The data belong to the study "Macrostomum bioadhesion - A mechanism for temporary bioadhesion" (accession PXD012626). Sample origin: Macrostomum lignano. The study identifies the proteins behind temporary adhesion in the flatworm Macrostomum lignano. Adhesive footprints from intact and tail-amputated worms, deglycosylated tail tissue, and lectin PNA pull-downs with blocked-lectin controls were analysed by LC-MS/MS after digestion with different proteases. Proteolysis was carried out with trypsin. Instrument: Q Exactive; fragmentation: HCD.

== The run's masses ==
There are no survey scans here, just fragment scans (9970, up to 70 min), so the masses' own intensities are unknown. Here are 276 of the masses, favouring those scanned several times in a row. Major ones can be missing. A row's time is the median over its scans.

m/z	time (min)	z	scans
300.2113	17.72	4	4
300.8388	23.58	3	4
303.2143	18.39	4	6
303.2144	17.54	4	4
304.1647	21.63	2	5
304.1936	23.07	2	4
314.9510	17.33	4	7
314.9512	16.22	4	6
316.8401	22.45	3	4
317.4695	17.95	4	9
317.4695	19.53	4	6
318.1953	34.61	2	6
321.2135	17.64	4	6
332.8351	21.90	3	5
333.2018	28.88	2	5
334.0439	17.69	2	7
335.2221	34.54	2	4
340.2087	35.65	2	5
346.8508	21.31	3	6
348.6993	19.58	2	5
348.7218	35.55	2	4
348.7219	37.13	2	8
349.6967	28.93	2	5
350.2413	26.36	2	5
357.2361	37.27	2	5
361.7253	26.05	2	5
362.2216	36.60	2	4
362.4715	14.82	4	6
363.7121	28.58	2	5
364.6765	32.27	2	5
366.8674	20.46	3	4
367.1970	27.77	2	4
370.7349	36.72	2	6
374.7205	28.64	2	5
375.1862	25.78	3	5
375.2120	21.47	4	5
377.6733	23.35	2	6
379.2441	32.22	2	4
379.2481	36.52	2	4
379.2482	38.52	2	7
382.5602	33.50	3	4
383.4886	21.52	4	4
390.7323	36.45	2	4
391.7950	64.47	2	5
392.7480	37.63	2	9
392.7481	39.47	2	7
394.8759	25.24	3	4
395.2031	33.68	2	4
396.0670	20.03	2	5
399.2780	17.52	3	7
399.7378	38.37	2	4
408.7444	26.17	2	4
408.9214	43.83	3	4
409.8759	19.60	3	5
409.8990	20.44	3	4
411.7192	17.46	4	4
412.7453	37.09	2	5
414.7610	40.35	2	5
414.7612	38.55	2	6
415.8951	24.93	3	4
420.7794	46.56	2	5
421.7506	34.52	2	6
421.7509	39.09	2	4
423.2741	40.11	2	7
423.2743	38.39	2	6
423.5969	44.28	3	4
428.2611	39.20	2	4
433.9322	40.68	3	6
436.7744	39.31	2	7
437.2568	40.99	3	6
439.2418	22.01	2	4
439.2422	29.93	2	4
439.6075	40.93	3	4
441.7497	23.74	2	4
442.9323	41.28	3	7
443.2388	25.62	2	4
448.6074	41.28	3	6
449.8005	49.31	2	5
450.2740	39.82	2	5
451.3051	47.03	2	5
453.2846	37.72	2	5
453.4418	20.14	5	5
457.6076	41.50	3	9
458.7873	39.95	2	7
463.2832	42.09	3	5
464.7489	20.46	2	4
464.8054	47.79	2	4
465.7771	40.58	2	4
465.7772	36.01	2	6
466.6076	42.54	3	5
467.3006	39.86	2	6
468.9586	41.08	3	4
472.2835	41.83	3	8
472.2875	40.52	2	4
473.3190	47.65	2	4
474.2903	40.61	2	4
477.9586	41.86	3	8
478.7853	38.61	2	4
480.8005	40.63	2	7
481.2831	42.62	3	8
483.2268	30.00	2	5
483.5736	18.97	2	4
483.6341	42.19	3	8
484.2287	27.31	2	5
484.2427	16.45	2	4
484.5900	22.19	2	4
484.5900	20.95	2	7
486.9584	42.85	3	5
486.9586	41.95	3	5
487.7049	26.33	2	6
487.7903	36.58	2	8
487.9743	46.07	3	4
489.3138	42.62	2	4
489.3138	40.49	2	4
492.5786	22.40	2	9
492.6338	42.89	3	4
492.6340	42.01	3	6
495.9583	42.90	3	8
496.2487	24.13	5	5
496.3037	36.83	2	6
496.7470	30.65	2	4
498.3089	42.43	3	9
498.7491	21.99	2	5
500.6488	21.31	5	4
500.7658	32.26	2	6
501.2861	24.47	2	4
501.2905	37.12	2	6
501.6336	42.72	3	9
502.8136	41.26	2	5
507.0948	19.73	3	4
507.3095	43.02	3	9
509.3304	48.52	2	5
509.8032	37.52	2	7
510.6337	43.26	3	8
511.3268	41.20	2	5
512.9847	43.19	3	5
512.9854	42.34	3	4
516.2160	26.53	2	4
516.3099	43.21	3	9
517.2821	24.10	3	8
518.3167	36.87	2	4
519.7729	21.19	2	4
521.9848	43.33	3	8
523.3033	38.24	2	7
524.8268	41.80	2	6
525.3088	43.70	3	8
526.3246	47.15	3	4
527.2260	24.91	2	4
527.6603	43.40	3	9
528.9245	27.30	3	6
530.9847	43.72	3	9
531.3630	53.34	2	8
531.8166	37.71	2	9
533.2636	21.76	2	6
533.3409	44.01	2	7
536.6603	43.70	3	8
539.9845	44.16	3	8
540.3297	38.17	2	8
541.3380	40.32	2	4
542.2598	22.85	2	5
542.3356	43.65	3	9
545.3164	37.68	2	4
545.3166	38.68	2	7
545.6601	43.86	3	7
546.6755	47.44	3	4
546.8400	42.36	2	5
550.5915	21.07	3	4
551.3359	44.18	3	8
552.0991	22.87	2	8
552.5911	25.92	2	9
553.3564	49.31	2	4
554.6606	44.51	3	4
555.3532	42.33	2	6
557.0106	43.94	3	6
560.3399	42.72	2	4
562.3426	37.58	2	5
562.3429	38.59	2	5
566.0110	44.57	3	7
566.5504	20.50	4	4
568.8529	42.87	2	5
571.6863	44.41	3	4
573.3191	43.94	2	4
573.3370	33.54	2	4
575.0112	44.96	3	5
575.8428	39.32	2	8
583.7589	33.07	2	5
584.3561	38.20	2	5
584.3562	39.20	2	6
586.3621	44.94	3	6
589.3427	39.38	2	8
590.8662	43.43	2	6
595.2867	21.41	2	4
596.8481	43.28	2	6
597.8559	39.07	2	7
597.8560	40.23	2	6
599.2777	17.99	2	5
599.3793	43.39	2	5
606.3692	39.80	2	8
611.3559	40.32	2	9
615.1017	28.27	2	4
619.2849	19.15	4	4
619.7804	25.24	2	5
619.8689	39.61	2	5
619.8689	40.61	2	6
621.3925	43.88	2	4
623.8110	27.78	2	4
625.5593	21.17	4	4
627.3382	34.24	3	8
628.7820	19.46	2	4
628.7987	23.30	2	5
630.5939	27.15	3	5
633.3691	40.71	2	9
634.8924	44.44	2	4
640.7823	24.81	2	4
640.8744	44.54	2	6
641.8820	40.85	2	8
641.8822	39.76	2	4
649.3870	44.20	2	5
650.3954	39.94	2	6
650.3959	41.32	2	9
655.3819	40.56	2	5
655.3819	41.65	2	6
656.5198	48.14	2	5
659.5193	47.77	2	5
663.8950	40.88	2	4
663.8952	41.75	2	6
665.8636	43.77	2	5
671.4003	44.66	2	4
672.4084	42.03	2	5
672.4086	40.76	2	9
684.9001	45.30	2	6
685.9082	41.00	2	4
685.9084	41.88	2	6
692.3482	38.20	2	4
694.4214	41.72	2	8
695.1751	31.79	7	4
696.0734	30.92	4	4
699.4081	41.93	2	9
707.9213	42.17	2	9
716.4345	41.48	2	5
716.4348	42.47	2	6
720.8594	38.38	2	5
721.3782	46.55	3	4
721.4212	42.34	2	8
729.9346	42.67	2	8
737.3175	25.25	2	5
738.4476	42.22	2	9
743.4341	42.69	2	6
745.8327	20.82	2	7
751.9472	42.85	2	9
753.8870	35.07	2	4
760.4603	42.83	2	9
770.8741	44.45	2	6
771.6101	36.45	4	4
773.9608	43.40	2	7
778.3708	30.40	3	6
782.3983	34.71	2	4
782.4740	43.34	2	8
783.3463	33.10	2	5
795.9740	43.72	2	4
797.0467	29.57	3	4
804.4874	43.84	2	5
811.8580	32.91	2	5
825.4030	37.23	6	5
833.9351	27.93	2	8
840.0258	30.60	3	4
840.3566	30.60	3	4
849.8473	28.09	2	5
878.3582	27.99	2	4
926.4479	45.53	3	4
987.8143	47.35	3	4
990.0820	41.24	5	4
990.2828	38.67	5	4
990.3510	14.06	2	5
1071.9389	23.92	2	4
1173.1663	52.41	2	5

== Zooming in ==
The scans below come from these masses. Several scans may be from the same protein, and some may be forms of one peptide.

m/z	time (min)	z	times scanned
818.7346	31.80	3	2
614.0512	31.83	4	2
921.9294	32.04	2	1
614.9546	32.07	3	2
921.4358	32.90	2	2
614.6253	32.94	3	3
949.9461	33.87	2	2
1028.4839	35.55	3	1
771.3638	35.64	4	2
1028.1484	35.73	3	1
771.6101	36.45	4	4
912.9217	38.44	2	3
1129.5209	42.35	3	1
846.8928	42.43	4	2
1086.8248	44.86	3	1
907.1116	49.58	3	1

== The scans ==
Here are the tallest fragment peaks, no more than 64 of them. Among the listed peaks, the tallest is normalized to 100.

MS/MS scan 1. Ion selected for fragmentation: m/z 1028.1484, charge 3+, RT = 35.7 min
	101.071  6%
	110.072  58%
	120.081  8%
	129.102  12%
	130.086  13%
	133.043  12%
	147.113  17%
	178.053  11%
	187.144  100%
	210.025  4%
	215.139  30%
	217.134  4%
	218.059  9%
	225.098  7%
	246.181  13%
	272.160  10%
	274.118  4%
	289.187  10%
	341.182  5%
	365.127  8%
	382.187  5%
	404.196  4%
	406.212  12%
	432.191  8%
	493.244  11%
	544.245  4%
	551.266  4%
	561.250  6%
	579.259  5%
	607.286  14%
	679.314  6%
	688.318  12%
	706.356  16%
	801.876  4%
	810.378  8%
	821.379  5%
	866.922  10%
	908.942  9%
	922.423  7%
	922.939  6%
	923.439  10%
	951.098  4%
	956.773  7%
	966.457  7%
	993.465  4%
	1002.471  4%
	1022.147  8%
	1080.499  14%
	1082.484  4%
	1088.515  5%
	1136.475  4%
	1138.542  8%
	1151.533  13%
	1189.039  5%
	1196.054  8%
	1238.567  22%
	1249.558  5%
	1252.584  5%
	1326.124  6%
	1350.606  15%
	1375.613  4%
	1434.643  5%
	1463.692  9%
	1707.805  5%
Rank 1: TLGC[Carbamidomethyl]FIDTGNRDLPFHSAGTTDVNSC[Carbamidomethyl]VK 99%
From: a variant or close relative of WSC domain-containing protein (BOX15_Mlig032065g1, A0A267G580)
What each peak is: 187.144 [a2], 110.072 [imm(H)], 215.139 [b2], 1238.567 [y12], 147.113 [y1], 706.356 [y6], 1350.606 [b12], 607.286 [y5], 1080.499 [y10], 130.086 [y1-NH3], 1151.533 [y11], 246.181 [y2], 129.102 [y1-H2O], 133.043 [imm(C(cam))], 688.318 [y13(2+)], 406.212 [y3], 493.244 [y4], 923.439 [b16(2+) iso1], 272.160 [b3], 866.922 [y16(2+)], 1463.692 [b13], 218.059 [int. GC[Carbamidomethyl]], 810.378 [y15(2+)], 1196.054 [y22(2+)], 1022.147 [p-H2O(3+)], 432.191 [b4], 120.081 [imm(F)], 365.127 [int. GC[Carbamidomethyl]F], 1138.542 [y21(2+)], 966.457 [b17(2+)], 225.098 [int. HS], 922.423 [y8], 956.773 [y26(3+)], 922.939 [b16(2+)], 561.250 [b5-H2O], 679.314 [y13-H2O(2+)], 1326.124 [y24(2+)], 1252.584 [y23(2+)], 1434.643 [y26(2+)], 579.259 [b5], 821.379 [y7], 1189.039 [b22(2+)], 1707.805 [b15], 382.187 [int. PFH], 551.266 [a5], 404.196 [a4], 1375.613 [y13], 993.465 [b18-NH3(2+)]

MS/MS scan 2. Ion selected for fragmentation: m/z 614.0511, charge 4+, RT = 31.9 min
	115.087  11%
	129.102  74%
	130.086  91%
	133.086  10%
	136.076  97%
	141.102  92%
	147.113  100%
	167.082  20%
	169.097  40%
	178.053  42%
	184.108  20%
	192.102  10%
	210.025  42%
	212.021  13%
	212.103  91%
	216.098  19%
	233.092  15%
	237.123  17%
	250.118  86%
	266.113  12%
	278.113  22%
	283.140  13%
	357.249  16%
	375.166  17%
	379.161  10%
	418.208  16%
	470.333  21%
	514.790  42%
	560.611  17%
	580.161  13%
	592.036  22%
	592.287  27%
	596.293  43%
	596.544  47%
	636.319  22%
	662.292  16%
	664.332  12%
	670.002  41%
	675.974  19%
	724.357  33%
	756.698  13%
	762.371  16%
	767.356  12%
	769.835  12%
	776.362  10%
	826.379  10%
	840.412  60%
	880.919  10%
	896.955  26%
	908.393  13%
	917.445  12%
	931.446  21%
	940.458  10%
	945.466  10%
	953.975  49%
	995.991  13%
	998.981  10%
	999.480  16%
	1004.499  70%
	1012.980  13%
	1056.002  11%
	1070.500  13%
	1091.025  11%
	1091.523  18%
Rank 1: APNYTNLGC[Carbamidomethyl]YRDTGERDLPLK 99%
From: a variant or close relative of WSC domain-containing protein (BOX15_Mlig032065g1, A0A267G580)
What each peak is: 147.113 [y1], 136.076 [imm(Y)], 141.102 [a2], 130.086 [y1-NH3], 212.103 [int. PN], 250.118 [int. NY-CO], 129.102 [y1-H2O], 1004.499 [y17(2+)], 840.412 [y14(2+)], 953.975 [y16(2+)], 596.544 [y20(4+) iso1], 596.293 [y20(4+)], 514.790 [y9(2+)], 670.002 [y17(3+)], 169.097 [b2], 724.357 [y18(3+)], 896.955 [y15(2+)], 278.113 [int. NY], 636.319 [y16(3+)], 470.333 [y4], 184.108 [int. PN-CO], 216.098 [int. TN], 560.611 [y14(3+)], 375.166 [int. PNY], 762.371 [y19(3+)], 357.249 [y3], 283.140 [b3], 995.991 [y17-NH3(2+)], 266.113 [b3-NH3], 379.161 [int. NYT], 945.466 [y16-NH3(2+)]

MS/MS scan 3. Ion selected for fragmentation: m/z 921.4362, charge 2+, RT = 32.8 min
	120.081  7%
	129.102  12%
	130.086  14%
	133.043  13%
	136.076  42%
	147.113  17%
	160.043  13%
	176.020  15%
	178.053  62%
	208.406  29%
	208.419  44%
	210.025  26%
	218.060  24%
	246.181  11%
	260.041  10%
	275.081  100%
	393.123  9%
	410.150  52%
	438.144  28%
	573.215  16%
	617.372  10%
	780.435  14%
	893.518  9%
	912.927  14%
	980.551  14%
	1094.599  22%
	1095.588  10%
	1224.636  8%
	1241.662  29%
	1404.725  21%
Rank 1: C[Carbamidomethyl]GGYYFNSIYRTNVK 99%
From: a variant or close relative of WSC domain-containing protein (BOX15_Mlig032065g1, A0A267G580)
What each peak is: 275.081 [b3], 410.150 [a4], 136.076 [imm(Y)], 1241.662 [y10], 438.144 [b4], 218.060 [b2], 1094.599 [y9], 1404.725 [y11], 147.113 [y1], 130.086 [y1-NH3], 780.435 [y6], 912.927 [p-NH3(2+)], 980.551 [y8], 133.043 [a1], 129.102 [y1-H2O], 246.181 [y2], 617.372 [y5], 893.518 [y7], 1224.636 [y10-NH3], 120.081 [imm(F)]

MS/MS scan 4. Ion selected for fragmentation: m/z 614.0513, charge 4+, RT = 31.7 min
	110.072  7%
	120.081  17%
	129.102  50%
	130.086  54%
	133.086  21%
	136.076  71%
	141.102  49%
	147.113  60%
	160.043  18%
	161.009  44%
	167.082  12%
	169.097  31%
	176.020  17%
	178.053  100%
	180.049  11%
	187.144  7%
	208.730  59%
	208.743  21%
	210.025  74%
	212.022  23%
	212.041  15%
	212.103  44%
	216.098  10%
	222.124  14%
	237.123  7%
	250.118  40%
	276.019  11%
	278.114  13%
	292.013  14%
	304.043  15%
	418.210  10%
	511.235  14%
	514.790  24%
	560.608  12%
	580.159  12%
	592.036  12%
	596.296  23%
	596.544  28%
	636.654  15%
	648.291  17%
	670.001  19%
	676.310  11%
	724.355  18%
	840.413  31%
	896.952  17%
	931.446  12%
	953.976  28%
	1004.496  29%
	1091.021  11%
The same precursor as scan 2 and at about the same time. The peaks in common include that scan's y14(2+), y14(3+), y15(2+), y16(2+), y17(2+), y17(3+), y18(3+) and y20(4+).
Rank 1: APNYTNLGC[Carbamidomethyl]YRDTGERDLPLK 90%
From: a variant or close relative of WSC domain-containing protein (BOX15_Mlig032065g1, A0A267G580)
What each peak is: 136.076 [imm(Y)], 147.113 [y1], 130.086 [y1-NH3], 129.102 [y1-H2O], 141.102 [a2], 840.413 [y14(2+)], 169.097 [b2], 1004.496 [y17(2+)], 596.544 [y20(4+) iso1], 953.976 [y16(2+)], 514.790 [y9(2+)], 596.296 [y20(4+)], 670.001 [y17(3+)], 724.355 [y18(3+)], 896.952 [y15(2+)], 560.608 [y14(3+)]

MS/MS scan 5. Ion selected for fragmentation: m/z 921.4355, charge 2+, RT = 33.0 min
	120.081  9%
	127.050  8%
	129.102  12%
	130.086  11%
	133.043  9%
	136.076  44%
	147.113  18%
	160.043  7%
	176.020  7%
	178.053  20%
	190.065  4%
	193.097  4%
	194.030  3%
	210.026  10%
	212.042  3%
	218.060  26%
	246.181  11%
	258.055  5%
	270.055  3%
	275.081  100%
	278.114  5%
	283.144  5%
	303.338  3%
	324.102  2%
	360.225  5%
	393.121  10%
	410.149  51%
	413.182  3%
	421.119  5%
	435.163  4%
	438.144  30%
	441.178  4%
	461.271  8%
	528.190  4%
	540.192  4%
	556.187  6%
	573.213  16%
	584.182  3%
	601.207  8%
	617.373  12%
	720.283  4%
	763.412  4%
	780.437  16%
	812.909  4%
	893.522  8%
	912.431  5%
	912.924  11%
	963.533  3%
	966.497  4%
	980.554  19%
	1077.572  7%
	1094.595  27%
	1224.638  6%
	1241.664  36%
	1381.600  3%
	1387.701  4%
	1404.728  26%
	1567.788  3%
The same precursor as scan 3 and at about the same time. Shared peaks include that scan's y2, y5, y6, y7, y8, y9, y10 and y11.
Rank 1: C[Carbamidomethyl]GGYYFNSIYRTNVK 99%
From: a variant or close relative of WSC domain-containing protein (BOX15_Mlig032065g1, A0A267G580)
What each peak is: 275.081 [b3], 410.149 [a4], 136.076 [imm(Y)], 1241.664 [y10], 438.144 [b4], 1094.595 [y9], 218.060 [b2], 1404.728 [y11], 980.554 [y8], 147.113 [y1], 780.437 [y6], 573.213 [a5], 129.102 [y1-H2O], 617.373 [y5], 246.181 [y2], 130.086 [y1-NH3], 912.924 [p-NH3(2+)], 120.081 [imm(F)], 133.043 [a1], 893.522 [y7], 601.207 [b5], 461.271 [y4], 1077.572 [y9-NH3], 1224.638 [y10-NH3], 278.114 [int. GGY], 912.431 [p-H2O(2+)], 360.225 [y3], 190.065 [a2], 441.178 [int. GGYY], 1387.701 [y11-NH3], 812.909 [y13(2+)], 763.412 [y6-NH3], 1567.788 [y12], 963.533 [y8-NH3], 1381.600 [b11]

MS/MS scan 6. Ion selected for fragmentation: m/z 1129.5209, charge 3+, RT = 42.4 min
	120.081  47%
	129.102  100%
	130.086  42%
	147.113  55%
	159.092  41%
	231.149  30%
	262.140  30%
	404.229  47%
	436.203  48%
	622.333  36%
Rank 1: KGFAFAGLQNSIEC[Carbamidomethyl]WC[Carbamidomethyl]GNQFGRYGSLSSDK selected as M+2 45% / KGFAFAGLQNSIEC[Carbamidomethyl]WC[Carbamidomethyl]GN[Deamidated]QFGRYGSLSSDK selected as M+1 5% / KGFAFAGLQN[Deamidated]SIEC[Carbamidomethyl]WC[Carbamidomethyl]GNQFGRYGSLSSDK selected as M+1 5% / none of these 45%
Either deamidation, or the instrument picked a heavier isotope.
From: a variant or close relative of WSC domain-containing protein (BOX15_Mlig032065g1, A0A267G580), if the peptide is right
What each peak is (top candidate): 129.102 [y1-H2O], 147.113 [y1], 436.203 [y4], 120.081 [imm(F)], 404.229 [b4], 130.086 [y1-NH3], 159.092 [imm(W)], 622.333 [b6], 262.140 [y2]

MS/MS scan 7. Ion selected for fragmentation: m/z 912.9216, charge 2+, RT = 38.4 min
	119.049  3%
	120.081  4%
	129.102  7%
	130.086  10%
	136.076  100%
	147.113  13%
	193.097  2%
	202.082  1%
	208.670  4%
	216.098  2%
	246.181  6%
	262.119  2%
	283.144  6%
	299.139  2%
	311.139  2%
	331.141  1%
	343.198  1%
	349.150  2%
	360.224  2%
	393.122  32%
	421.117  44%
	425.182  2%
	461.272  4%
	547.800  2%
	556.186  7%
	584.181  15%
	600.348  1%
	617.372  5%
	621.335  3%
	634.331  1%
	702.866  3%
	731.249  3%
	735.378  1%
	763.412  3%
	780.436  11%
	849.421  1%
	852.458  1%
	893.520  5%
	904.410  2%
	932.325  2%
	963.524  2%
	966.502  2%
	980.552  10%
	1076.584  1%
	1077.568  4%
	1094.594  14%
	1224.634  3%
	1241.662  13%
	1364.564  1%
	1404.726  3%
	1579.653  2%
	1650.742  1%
Relative to scan 5, the neutral mass is about 17.03 Da lighter. Shared peaks include that scan's y4, y5, y6, y7, y8, y9, y10 and y11. Shifted by that mass: scan 5's b4 to 421.117, b5 to 584.181, b11 to 1364.564.
Rank 1: C[Pyro-carbamidomethyl]GGYYFNSIYRTNVK 70% / none of these 30%
From: a variant or close relative of WSC domain-containing protein (BOX15_Mlig032065g1, A0A267G580), if the peptide is right
What each peak is: 136.076 [imm(Y)], 421.117 [b4], 393.122 [a4], 584.181 [b5], 1094.594 [y9], 147.113 [y1], 1241.662 [y10], 780.436 [y6], 130.086 [y1-NH3], 980.552 [y8], 556.186 [a5], 129.102 [y1-H2O], 246.181 [y2], 283.144 [int. YF-CO], 893.520 [y7], 617.372 [y5], 1077.568 [y9-NH3], 120.081 [imm(F)], 461.272 [y4], 1224.634 [y10-NH3], 621.335 [y10(2+)], 702.866 [y11(2+)], 1404.726 [y11], 731.249 [b6], 763.412 [y6-NH3], 311.139 [int. YF], 547.800 [y9(2+)], 904.410 [p-NH3(2+)], 360.224 [y3], 262.119 [int. FN], 216.098 [int. TN], 349.150 [int. FNS], 425.182 [int. YFN], 1579.653 [b13], 932.325 [b8], 963.524 [y8-NH3], 600.348 [y5-NH3], 331.141 [int. FNS-H2O], 202.082 [int. NS], 1364.564 [b11], 1076.584 [y9-H2O], 343.198 [y3-NH3]

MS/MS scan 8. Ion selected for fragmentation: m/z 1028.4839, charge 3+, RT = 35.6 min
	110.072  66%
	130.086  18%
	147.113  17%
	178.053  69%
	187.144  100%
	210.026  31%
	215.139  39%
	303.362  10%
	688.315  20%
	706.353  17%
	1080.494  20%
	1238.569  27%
Rank 1: TLGC[Carbamidomethyl]FIDTGNRDLPFHSAGTTDVNSC[Carbamidomethyl]VK selected as M+1 40% / TLGC[Carbamidomethyl]FIDTGDRDLPFHSAGTTDVNSC[Carbamidomethyl]VK 20% / none of these 40%
Another sequence also explains some of the peaks.
From: a variant or close relative of WSC domain-containing protein (BOX15_Mlig032065g1, A0A267G580), if the peptide is right
What each peak is (top candidate): 187.144 [a2], 110.072 [imm(H)], 215.139 [b2], 1238.569 [y12], 1080.494 [y10], 688.315 [y13(2+)], 130.086 [y1-NH3], 706.353 [y6], 147.113 [y1]

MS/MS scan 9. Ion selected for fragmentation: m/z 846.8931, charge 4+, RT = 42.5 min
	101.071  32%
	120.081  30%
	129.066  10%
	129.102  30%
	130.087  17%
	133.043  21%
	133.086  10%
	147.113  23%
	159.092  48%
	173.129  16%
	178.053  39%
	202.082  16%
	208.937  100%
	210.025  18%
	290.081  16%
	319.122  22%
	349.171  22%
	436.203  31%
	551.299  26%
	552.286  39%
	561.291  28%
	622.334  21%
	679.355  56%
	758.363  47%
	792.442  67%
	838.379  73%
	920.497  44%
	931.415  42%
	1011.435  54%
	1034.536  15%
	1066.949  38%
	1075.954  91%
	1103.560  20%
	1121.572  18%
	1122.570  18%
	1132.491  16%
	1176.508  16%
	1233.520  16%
Rank 1: KGFAFAGLQNSIEC[Carbamidomethyl]WC[Carbamidomethyl]GNQFGRYGSLSSDK 99%
From: a variant or close relative of WSC domain-containing protein (BOX15_Mlig032065g1, A0A267G580)
What each peak is: 1075.954 [y18(2+)], 838.379 [y15(2+)], 792.442 [b8], 679.355 [b7], 1011.435 [y17(2+)], 159.092 [imm(W)], 758.363 [y14(2+)], 920.497 [b9], 931.415 [y16(2+)], 552.286 [b11-H2O(2+)], 1066.949 [y18-H2O(2+)], 101.071 [imm(Q)], 436.203 [y4], 129.102 [y1-H2O], 120.081 [imm(F)], 561.291 [b11(2+)], 551.299 [b5], 147.113 [y1], 349.171 [y3], 133.043 [imm(C(cam))], 622.334 [b6], 1103.560 [b11-H2O], 1122.570 [b11 iso1], 1121.572 [b11], 130.087 [y1-NH3], 290.081 [int. EC[Carbamidomethyl]], 1132.491 [y19(2+)], 202.082 [int. NS], 1034.536 [b10], 129.066 [int. AG]

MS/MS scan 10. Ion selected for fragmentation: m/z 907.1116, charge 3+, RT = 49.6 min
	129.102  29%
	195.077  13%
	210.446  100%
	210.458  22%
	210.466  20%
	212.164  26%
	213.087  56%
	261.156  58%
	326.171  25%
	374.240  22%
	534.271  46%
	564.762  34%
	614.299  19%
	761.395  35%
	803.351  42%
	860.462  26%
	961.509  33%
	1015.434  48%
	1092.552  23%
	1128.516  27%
Rank 1: DSTDRDLPDLVETGLMTVNLC[Carbamidomethyl]INK 90%
From: a variant or close relative of WSC domain-containing protein (BOX15_Mlig032065g1, A0A267G580)
What each peak is: 261.156 [y2], 213.087 [int. PD], 1015.434 [b9], 534.271 [y4], 803.351 [b7], 761.395 [y6], 564.762 [b10(2+)], 961.509 [y8], 129.102 [y1-H2O], 1128.516 [b10], 860.462 [y7], 326.171 [int. DLP], 1092.552 [y9], 374.240 [y3], 614.299 [b11(2+)]

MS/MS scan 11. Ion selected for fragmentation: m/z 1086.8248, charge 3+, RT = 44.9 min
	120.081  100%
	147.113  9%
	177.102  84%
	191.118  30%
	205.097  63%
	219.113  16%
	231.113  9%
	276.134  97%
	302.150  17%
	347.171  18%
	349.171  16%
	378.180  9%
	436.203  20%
Rank 1: GFAFAGLQNSIEC[Carbamidomethyl]WC[Carbamidomethyl]GNQFGRYGSLSSDK selected as M+2 60% / none of these 40%
From: a variant or close relative of WSC domain-containing protein (BOX15_Mlig032065g1, A0A267G580), if the peptide is right
What each peak is: 120.081 [imm(F)], 276.134 [b3], 177.102 [a2], 205.097 [b2], 191.118 [int. FA-CO], 436.203 [y4], 347.171 [y7(2+)], 349.171 [y3], 219.113 [int. FA], 147.113 [y1]

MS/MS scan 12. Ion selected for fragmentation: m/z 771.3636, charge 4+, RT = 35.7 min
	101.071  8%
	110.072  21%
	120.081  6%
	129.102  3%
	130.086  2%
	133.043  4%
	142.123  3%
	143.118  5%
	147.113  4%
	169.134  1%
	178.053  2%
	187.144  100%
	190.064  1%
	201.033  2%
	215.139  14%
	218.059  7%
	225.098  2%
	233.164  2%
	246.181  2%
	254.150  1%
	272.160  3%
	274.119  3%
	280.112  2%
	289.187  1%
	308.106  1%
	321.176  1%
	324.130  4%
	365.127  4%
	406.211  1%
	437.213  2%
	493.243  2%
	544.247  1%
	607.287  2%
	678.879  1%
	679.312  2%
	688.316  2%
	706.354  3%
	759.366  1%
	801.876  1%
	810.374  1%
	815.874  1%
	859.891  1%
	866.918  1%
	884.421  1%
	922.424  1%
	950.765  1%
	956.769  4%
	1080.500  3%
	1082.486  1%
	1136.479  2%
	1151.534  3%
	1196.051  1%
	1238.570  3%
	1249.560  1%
Same neutral mass as scan 1, at another charge and at about the same time. The peaks in common include that scan's y10, y11, y12, y13(2+), y15(2+), y16(2+), y22(2+) and y26(3+).
Rank 1: TLGC[Carbamidomethyl]FIDTGNRDLPFHSAGTTDVNSC[Carbamidomethyl]VK 99%
From: a variant or close relative of WSC domain-containing protein (BOX15_Mlig032065g1, A0A267G580)
What each peak is: 187.144 [a2], 110.072 [imm(H)], 215.139 [b2], 218.059 [int. GC[Carbamidomethyl]], 120.081 [imm(F)], 147.113 [y1], 133.043 [imm(C(cam))], 365.127 [int. GC[Carbamidomethyl]F], 956.769 [y26(3+)], 1080.500 [y10], 129.102 [y1-H2O], 1238.570 [y12], 706.354 [y6], 272.160 [b3], 1151.534 [y11], 246.181 [y2], 130.086 [y1-NH3], 607.287 [y5], 688.316 [y13(2+)], 493.243 [y4], 225.098 [int. HS], 679.312 [y13-H2O(2+)], 280.112 [int. C[Carbamidomethyl]F-CO], 406.211 [y3], 759.366 [y21(3+)], 810.374 [y15(2+)], 190.064 [int. GC[Carbamidomethyl]-CO], 884.421 [y24(3+)], 922.424 [y8], 866.918 [y16(2+)], 254.150 [b3-H2O], 1196.051 [y22(2+)], 308.106 [int. C[Carbamidomethyl]F]

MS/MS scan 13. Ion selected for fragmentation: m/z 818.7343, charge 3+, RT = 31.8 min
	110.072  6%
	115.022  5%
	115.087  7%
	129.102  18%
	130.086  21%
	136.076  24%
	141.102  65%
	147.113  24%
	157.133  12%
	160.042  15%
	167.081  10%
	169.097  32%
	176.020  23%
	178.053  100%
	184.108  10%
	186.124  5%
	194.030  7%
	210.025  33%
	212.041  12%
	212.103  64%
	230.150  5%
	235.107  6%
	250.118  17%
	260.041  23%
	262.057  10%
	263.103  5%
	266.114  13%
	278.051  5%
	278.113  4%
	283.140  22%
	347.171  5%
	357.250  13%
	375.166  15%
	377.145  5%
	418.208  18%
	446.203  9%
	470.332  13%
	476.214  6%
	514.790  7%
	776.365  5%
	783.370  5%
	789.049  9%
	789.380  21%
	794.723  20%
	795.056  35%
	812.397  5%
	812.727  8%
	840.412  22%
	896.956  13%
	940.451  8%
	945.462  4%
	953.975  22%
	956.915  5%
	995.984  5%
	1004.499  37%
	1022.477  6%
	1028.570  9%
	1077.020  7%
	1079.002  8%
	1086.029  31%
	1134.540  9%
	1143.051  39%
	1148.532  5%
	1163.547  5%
Rank 1: APNYTNLGC[Carbamidomethyl]YRDTGERDLPLK selected as M+1 99%
From: a variant or close relative of WSC domain-containing protein (BOX15_Mlig032065g1, A0A267G580)
What each peak is: 141.102 [a2], 212.103 [int. PN], 1143.051 [y19(2+)], 1004.499 [y17(2+)], 795.056 [y20(3+) iso1], 169.097 [b2], 1086.029 [y18(2+)], 147.113 [y1], 136.076 [imm(Y)], 840.412 [y14(2+)], 283.140 [b3], 953.975 [y16(2+)], 130.086 [y1-NH3], 794.723 [y20(3+)], 418.208 [a4], 129.102 [y1-H2O], 250.118 [int. NY-CO], 375.166 [int. PNY], 357.250 [y3], 266.114 [b3-NH3], 896.956 [y15(2+)], 470.332 [y4], 184.108 [int. PN-CO], 446.203 [b4], 1134.540 [y19-NH3(2+)], 1028.570 [y9], 812.727 [p-NH3(3+)], 514.790 [y9(2+)], 1077.020 [y18-H2O(2+)], 476.214 [int. PNYT], 995.984 [y17-NH3(2+)], 812.397 [p-H2O(3+)], 945.462 [y16-NH3(2+)], 278.113 [int. NY]

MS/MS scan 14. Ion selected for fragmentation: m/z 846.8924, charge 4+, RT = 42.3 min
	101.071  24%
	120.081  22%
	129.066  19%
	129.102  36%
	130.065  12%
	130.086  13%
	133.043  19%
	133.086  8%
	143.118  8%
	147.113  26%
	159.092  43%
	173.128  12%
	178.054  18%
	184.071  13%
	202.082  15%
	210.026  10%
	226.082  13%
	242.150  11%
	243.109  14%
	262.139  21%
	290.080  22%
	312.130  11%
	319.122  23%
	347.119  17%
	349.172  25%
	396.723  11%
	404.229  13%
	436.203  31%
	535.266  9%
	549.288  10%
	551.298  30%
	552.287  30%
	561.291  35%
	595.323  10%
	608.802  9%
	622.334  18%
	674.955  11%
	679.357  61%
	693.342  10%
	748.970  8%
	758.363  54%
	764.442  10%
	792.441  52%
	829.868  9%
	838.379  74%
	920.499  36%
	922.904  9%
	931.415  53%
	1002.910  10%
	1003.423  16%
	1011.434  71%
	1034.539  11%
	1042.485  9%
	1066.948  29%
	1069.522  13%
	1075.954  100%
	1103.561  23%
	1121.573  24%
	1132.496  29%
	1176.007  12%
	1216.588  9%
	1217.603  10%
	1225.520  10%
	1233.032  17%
The same precursor as scan 9 and at about the same time. Recurring here: that scan's y3, y4, y14(2+), y15(2+), y16(2+), y17(2+), y18(2+) and y19(2+).
Rank 1: KGFAFAGLQNSIEC[Carbamidomethyl]WC[Carbamidomethyl]GNQFGRYGSLSSDK 99%
From: a variant or close relative of WSC domain-containing protein (BOX15_Mlig032065g1, A0A267G580)
What each peak is: 1075.954 [y18(2+)], 838.379 [y15(2+)], 1011.434 [y17(2+)], 679.357 [b7], 758.363 [y14(2+)], 931.415 [y16(2+)], 792.441 [b8], 159.092 [imm(W)], 129.102 [y1-H2O], 920.499 [b9], 561.291 [b11(2+)], 436.203 [y4], 551.298 [b5], 552.287 [b11-H2O(2+)], 1066.948 [y18-H2O(2+)], 1132.496 [y19(2+)], 147.113 [y1], 349.172 [y3], 101.071 [imm(Q)], 1121.573 [b11], 319.122 [int. C[Carbamidomethyl]W-CO], 1103.561 [b11-H2O], 120.081 [imm(F)], 290.080 [int. EC[Carbamidomethyl]], 262.139 [y2], 129.066 [int. AG], 133.043 [imm(C(cam))], 622.334 [b6], 1233.032 [y21(2+)], 347.119 [int. C[Carbamidomethyl]W], 202.082 [int. NS], 243.109 [int. QN], 184.071 [int. NS-H2O], 130.086 [y1-NH3], 404.229 [b4], 1069.522 [y10], 1176.007 [y20(2+)], 396.723 [b8(2+)], 1034.539 [b10], 242.150 [int. LQ], 549.288 [y5], 764.442 [a8], 693.342 [y7], 535.266 [y10(2+)], 608.802 [y11(2+)], 922.904 [y16-NH3(2+)], 1216.588 [y11], 829.868 [y15-NH3(2+)]

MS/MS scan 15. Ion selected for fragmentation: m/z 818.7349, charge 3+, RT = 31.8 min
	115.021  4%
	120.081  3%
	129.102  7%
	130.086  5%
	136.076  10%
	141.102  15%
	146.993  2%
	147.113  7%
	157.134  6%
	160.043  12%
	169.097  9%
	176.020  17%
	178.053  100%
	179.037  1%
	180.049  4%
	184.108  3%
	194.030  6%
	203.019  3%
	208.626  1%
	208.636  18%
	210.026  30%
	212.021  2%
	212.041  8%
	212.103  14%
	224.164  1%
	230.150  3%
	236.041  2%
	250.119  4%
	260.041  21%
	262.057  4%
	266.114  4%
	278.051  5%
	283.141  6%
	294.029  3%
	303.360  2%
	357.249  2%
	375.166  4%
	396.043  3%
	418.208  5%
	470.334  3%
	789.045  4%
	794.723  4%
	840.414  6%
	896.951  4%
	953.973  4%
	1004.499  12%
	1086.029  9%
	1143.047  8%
Rank 1: APNYTNLGC[Carbamidomethyl]YRDTGERDLPLK selected as M+1 90%
From: a variant or close relative of WSC domain-containing protein (BOX15_Mlig032065g1, A0A267G580)
What each peak is: 141.102 [a2], 1004.499 [y17(2+)], 136.076 [imm(Y)], 1086.029 [y18(2+)], 169.097 [b2], 1143.047 [y19(2+)], 147.113 [y1], 129.102 [y1-H2O], 840.414 [y14(2+)], 283.141 [b3], 130.086 [y1-NH3], 794.723 [y20(3+)], 375.166 [int. PNY], 953.973 [y16(2+)], 266.114 [b3-NH3], 896.951 [y15(2+)], 470.334 [y4], 357.249 [y3]

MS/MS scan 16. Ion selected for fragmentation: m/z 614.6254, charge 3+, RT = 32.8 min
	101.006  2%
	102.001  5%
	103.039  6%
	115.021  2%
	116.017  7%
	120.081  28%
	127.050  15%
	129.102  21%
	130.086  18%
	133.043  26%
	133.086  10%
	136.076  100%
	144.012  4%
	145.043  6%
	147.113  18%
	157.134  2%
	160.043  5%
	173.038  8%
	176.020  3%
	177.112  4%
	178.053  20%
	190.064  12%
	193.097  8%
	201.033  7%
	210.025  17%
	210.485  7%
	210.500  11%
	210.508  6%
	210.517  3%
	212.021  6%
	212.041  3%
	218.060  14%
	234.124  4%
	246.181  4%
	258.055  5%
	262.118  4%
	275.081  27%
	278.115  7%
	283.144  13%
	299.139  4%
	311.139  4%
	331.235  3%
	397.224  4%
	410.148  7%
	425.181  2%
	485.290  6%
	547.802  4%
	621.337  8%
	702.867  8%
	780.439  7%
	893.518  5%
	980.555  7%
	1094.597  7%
Same neutral mass as scan 5, at another charge and at about the same time. Recurring here: that scan's b2, b3, y1, y2, y6, y7, y8 and y9.
Rank 1: C[Carbamidomethyl]GGYYFNSIYRTNVK 99%
From: a variant or close relative of WSC domain-containing protein (BOX15_Mlig032065g1, A0A267G580)
What each peak is: 136.076 [imm(Y)], 120.081 [imm(F)], 275.081 [b3], 133.043 [a1], 129.102 [y1-H2O], 147.113 [y1], 130.086 [y1-NH3], 218.060 [b2], 283.144 [int. YF-CO], 190.064 [a2], 621.337 [y10(2+)], 702.867 [y11(2+)], 1094.597 [y9], 780.439 [y6], 278.115 [int. GGY], 980.555 [y8], 893.518 [y7], 547.802 [y9(2+)], 246.181 [y2], 262.118 [int. FN], 311.139 [int. YF], 234.124 [int. FN-CO], 425.181 [int. YFN]

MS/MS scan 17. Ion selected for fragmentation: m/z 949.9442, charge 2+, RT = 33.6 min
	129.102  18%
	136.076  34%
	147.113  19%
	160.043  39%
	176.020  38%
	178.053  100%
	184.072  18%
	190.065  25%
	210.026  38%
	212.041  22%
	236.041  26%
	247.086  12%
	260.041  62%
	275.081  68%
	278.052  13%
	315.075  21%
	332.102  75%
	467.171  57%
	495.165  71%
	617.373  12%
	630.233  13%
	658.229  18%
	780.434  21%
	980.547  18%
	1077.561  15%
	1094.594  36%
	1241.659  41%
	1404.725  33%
Compared with scan 3, the neutral mass is about 57.02 Da heavier. Shared peaks include that scan's y1, y5, y6, y8, y9, y10 and y11. Moved by the same mass: that scan's b2 to 275.081, b3 to 332.102, b4 to 495.165.
Rank 1: [Carbamidomethyl]-C[Carbamidomethyl]GGYYFNSIYRTNVK 75% / none of these 25%
From: a variant or close relative of WSC domain-containing protein (BOX15_Mlig032065g1, A0A267G580), if the peptide is right
What each peak is: 332.102 [b3], 495.165 [b4], 275.081 [b2], 467.171 [a4], 1241.659 [y10], 1094.594 [y9], 136.076 [imm(Y)], 1404.725 [y11], 190.065 [a1], 780.434 [y6], 147.113 [y1], 658.229 [b5], 980.547 [y8], 129.102 [y1-H2O], 1077.561 [y9-NH3], 630.233 [a5], 247.086 [a2], 617.373 [y5]

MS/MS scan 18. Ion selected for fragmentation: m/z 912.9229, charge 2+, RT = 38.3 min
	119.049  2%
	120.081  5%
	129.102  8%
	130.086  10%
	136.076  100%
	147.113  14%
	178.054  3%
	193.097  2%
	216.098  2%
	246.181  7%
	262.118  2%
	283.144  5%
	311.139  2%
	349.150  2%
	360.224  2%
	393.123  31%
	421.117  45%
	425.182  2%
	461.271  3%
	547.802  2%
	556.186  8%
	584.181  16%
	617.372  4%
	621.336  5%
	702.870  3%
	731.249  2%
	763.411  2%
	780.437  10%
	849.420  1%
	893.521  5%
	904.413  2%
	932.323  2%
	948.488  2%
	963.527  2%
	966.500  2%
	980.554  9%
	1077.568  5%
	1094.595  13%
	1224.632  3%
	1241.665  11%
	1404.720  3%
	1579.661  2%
Relative to scan 16, this peptide measures about 17.02 Da lighter. Recurring here: that scan's y2, y6, y7, y8, y9, y9(2+), y10(2+) and y11(2+).
Rank 1: C[Pyro-carbamidomethyl]GGYYFNSIYRTNVK 70% / none of these 30%
From: a variant or close relative of WSC domain-containing protein (BOX15_Mlig032065g1, A0A267G580), if the peptide is right
What each peak is: 136.076 [imm(Y)], 421.117 [b4], 393.123 [a4], 584.181 [b5], 147.113 [y1], 1094.595 [y9], 1241.665 [y10], 780.437 [y6], 130.086 [y1-NH3], 980.554 [y8], 556.186 [a5], 129.102 [y1-H2O], 246.181 [y2], 120.081 [imm(F)], 283.144 [int. YF-CO], 1077.568 [y9-NH3], 621.336 [y10(2+)], 893.521 [y7], 617.372 [y5], 1224.632 [y10-NH3], 702.870 [y11(2+)], 461.271 [y4], 1404.720 [y11], 547.802 [y9(2+)], 932.323 [b8], 904.413 [p-NH3(2+)], 731.249 [b6], 311.139 [int. YF], 360.224 [y3], 425.182 [int. YFN], 1579.661 [b13], 763.411 [y6-NH3], 963.527 [y8-NH3], 349.150 [int. FNS], 216.098 [int. TN], 262.118 [int. FN]

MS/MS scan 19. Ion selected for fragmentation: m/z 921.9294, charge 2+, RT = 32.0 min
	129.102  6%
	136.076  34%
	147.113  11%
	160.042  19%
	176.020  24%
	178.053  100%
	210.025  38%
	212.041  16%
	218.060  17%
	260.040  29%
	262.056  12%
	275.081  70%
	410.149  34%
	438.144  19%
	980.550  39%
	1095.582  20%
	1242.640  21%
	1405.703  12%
Compared with scan 3, the neutral mass is about 0.99 Da heavier. Shared peaks include scan 3's b2, b3, b4, y1 and y8. Shifted by that mass: that scan's y9 to 1095.582, y10 to 1242.640, y11 to 1405.703.
Rank 1: C[Carbamidomethyl]GGYYFN[Deamidated]SIYRTNVK 99%
From: a variant or close relative of WSC domain-containing protein (BOX15_Mlig032065g1, A0A267G580)
What each peak is: 275.081 [b3], 980.550 [y8], 410.149 [a4], 136.076 [imm(Y)], 1242.640 [y10], 1095.582 [y9], 438.144 [b4], 218.060 [b2], 1405.703 [y11], 147.113 [y1], 129.102 [y1-H2O]

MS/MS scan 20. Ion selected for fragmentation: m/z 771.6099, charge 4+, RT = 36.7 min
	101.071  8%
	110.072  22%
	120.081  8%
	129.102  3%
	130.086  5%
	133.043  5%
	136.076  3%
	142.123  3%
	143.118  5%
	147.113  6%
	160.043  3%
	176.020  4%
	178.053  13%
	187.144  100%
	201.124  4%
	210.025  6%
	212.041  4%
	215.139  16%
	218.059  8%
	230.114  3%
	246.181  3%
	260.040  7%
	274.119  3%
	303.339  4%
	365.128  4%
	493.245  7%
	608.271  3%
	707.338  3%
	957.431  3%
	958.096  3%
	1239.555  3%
Relative to scan 12, this peptide measures about 0.99 Da heavier. Shared peaks include scan 12's b2, y1, y2 and y4. Shifted by that mass: scan 12's y5 to 608.271, y6 to 707.338, y12 to 1239.555.
Rank 1: TLGC[Carbamidomethyl]FIDTGNRDLPFHSAGTTDVN[Deamidated]SC[Carbamidomethyl]VK 90%
From: a variant or close relative of WSC domain-containing protein (BOX15_Mlig032065g1, A0A267G580)
What each peak is: 187.144 [a2], 110.072 [imm(H)], 215.139 [b2], 218.059 [int. GC[Carbamidomethyl]], 120.081 [imm(F)], 493.245 [y4], 147.113 [y1], 130.086 [y1-NH3], 133.043 [imm(C(cam))], 365.128 [int. GC[Carbamidomethyl]F], 707.338 [y6], 129.102 [y1-H2O], 230.114 [int. AGT], 246.181 [y2], 1239.555 [y12], 608.271 [y5]

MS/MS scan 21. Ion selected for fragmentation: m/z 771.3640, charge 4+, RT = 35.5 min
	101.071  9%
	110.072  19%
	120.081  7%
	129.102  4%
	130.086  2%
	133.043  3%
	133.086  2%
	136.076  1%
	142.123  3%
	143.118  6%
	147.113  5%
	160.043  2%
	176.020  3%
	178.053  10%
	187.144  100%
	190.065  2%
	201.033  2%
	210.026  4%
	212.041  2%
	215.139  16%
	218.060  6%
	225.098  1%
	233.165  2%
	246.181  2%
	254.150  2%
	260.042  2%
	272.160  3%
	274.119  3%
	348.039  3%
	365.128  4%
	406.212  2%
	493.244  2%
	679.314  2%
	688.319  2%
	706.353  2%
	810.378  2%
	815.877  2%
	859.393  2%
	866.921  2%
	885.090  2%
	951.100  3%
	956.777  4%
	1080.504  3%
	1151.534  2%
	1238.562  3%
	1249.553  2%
The same precursor as scan 12 and at about the same time. Shared peaks include scan 12's y6, y10, y11, y12, y13(2+), y15(2+), y16(2+) and y26(3+).
Rank 1: TLGC[Carbamidomethyl]FIDTGNRDLPFHSAGTTDVNSC[Carbamidomethyl]VK 90%
From: a variant or close relative of WSC domain-containing protein (BOX15_Mlig032065g1, A0A267G580)
What each peak is: 187.144 [a2], 110.072 [imm(H)], 215.139 [b2], 120.081 [imm(F)], 218.060 [int. GC[Carbamidomethyl]], 147.113 [y1], 129.102 [y1-H2O], 365.128 [int. GC[Carbamidomethyl]F], 956.777 [y26(3+)], 133.043 [imm(C(cam))], 1080.504 [y10], 272.160 [b3], 1238.562 [y12], 130.086 [y1-NH3], 493.244 [y4], 1151.534 [y11], 679.314 [y13-H2O(2+)], 688.319 [y13(2+)], 810.378 [y15(2+)], 706.353 [y6], 246.181 [y2], 866.921 [y16(2+)], 406.212 [y3], 254.150 [b3-H2O], 190.065 [int. GC[Carbamidomethyl]-CO], 225.098 [int. HS]

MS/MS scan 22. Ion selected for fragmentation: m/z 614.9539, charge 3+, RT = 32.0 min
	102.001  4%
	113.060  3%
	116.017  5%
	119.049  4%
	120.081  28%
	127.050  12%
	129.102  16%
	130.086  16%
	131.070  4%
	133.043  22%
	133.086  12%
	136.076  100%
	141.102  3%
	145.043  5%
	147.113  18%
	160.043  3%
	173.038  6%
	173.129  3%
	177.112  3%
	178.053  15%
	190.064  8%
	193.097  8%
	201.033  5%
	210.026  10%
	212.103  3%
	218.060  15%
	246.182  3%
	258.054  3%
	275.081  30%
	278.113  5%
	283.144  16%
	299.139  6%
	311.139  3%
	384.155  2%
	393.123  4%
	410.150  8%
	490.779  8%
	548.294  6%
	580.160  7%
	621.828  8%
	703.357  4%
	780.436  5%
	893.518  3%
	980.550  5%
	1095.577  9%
The same neutral mass as scan 19, in a different charge state and at about the same time. The peaks in common include scan 19's b2, b3, y1, y8 and y9.
Rank 1: C[Carbamidomethyl]GGYYFN[Deamidated]SIYRTNVK 99%
From: a variant or close relative of WSC domain-containing protein (BOX15_Mlig032065g1, A0A267G580)
What each peak is: 136.076 [imm(Y)], 275.081 [b3], 120.081 [imm(F)], 133.043 [a1], 147.113 [y1], 129.102 [y1-H2O], 130.086 [y1-NH3], 283.144 [int. YF-CO], 218.060 [b2], 1095.577 [y9], 621.828 [y10(2+)], 490.779 [y8(2+)], 190.064 [a2], 548.294 [y9(2+)], 278.113 [int. GGY], 980.550 [y8], 780.436 [y6], 703.357 [y11(2+)], 246.182 [y2], 893.518 [y7], 311.139 [int. YF], 384.155 [int. GYY]

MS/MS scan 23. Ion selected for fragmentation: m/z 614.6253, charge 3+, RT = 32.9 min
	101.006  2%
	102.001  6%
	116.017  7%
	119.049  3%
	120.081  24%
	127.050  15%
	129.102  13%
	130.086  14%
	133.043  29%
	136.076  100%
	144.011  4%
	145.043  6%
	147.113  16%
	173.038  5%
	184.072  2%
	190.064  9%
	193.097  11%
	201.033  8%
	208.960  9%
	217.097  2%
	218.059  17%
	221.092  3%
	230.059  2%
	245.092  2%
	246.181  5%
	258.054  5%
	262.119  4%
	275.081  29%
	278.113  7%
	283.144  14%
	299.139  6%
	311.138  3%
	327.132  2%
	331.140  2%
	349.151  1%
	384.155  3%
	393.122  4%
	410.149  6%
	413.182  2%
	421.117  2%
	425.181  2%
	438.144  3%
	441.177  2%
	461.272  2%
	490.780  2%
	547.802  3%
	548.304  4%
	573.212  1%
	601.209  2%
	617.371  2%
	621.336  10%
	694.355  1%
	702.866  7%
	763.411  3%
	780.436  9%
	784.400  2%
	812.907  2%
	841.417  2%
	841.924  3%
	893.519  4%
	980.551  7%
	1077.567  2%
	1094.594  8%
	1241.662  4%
Same precursor as scan 16 and at about the same time. Shared peaks include that scan's y2, y6, y7, y8, y9, y9(2+), y10(2+) and y11(2+).
Rank 1: C[Carbamidomethyl]GGYYFNSIYRTNVK 99%
From: a variant or close relative of WSC domain-containing protein (BOX15_Mlig032065g1, A0A267G580)
What each peak is: 136.076 [imm(Y)], 275.081 [b3], 133.043 [a1], 120.081 [imm(F)], 218.059 [b2], 147.113 [y1], 283.144 [int. YF-CO], 130.086 [y1-NH3], 129.102 [y1-H2O], 193.097 [int. GY-CO], 621.336 [y10(2+)], 190.064 [a2], 780.436 [y6], 1094.594 [y9], 702.866 [y11(2+)], 980.551 [y8], 278.113 [int. GGY], 299.139 [int. YY-CO], 410.149 [a4], 246.181 [y2], 262.119 [int. FN], 548.304 [y9(2+) iso1], 893.519 [y7], 1241.662 [y10], 547.802 [y9(2+)], 841.924 [y14(2+) iso1], 311.138 [int. YF], 384.155 [int. GYY], 221.092 [int. GY], 763.411 [y6-NH3], 438.144 [b4], 327.132 [int. YY], 425.181 [int. YFN], 1077.567 [y9-NH3], 617.371 [y5], 812.907 [y13(2+)], 331.140 [int. FNS-H2O], 490.780 [y8(2+)], 841.417 [y14(2+)], 784.400 [y12(2+)], 441.177 [int. GGYY], 461.272 [y4], 601.209 [b5], 573.212 [a5], 694.355 [y11-NH3(2+)], 349.151 [int. FNS]

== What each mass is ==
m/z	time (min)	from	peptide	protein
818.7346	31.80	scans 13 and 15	APNYTNLGC[Carbamidomethyl]YRDTGERDLPLK selected as M+1	a variant or close relative of WSC domain-containing protein (A0A267G580)
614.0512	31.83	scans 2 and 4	APNYTNLGC[Carbamidomethyl]YRDTGERDLPLK	a variant or close relative of WSC domain-containing protein (A0A267G580)
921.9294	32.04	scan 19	C[Carbamidomethyl]GGYYFN[Deamidated]SIYRTNVK	a variant or close relative of WSC domain-containing protein (A0A267G580)
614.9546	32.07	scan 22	C[Carbamidomethyl]GGYYFN[Deamidated]SIYRTNVK	a variant or close relative of WSC domain-containing protein (A0A267G580)
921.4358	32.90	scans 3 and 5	C[Carbamidomethyl]GGYYFNSIYRTNVK	a variant or close relative of WSC domain-containing protein (A0A267G580)
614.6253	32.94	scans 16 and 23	C[Carbamidomethyl]GGYYFNSIYRTNVK	a variant or close relative of WSC domain-containing protein (A0A267G580)
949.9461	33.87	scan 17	[Carbamidomethyl]-C[Carbamidomethyl]GGYYFNSIYRTNVK (uncertain)	a variant or close relative of WSC domain-containing protein (A0A267G580), if the peptide is right
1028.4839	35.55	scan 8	TLGC[Carbamidomethyl]FIDTGNRDLPFHSAGTTDVNSC[Carbamidomethyl]VK selected as M+1 (only a guess)	a variant or close relative of WSC domain-containing protein (A0A267G580), if the peptide is right
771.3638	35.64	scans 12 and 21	TLGC[Carbamidomethyl]FIDTGNRDLPFHSAGTTDVNSC[Carbamidomethyl]VK	a variant or close relative of WSC domain-containing protein (A0A267G580)
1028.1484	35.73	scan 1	TLGC[Carbamidomethyl]FIDTGNRDLPFHSAGTTDVNSC[Carbamidomethyl]VK	a variant or close relative of WSC domain-containing protein (A0A267G580)
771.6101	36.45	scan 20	TLGC[Carbamidomethyl]FIDTGNRDLPFHSAGTTDVN[Deamidated]SC[Carbamidomethyl]VK	a variant or close relative of WSC domain-containing protein (A0A267G580)
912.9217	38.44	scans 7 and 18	C[Pyro-carbamidomethyl]GGYYFNSIYRTNVK (uncertain)	a variant or close relative of WSC domain-containing protein (A0A267G580), if the peptide is right
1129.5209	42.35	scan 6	KGFAFAGLQNSIEC[Carbamidomethyl]WC[Carbamidomethyl]GNQFGRYGSLSSDK selected as M+2 (only a guess)	a variant or close relative of WSC domain-containing protein (A0A267G580), if the peptide is right
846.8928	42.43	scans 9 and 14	KGFAFAGLQNSIEC[Carbamidomethyl]WC[Carbamidomethyl]GNQFGRYGSLSSDK	a variant or close relative of WSC domain-containing protein (A0A267G580)
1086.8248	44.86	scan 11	GFAFAGLQNSIEC[Carbamidomethyl]WC[Carbamidomethyl]GNQFGRYGSLSSDK selected as M+2 (uncertain)	a variant or close relative of WSC domain-containing protein (A0A267G580), if the peptide is right
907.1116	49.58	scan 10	DSTDRDLPDLVETGLMTVNLC[Carbamidomethyl]INK	a variant or close relative of WSC domain-containing protein (A0A267G580)

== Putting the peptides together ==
- Scans 1, 2, 3, 4, 5, 9, 10, 12, 13, 14, 15, 16, 19, 20, 21, 22 and 23: 5 peptides of WSC domain-containing protein (BOX15_Mlig032065g1, A0A267G580) or of its close relatives. Scans 6, 7, 8, 11, 17 and 18 may belong here too.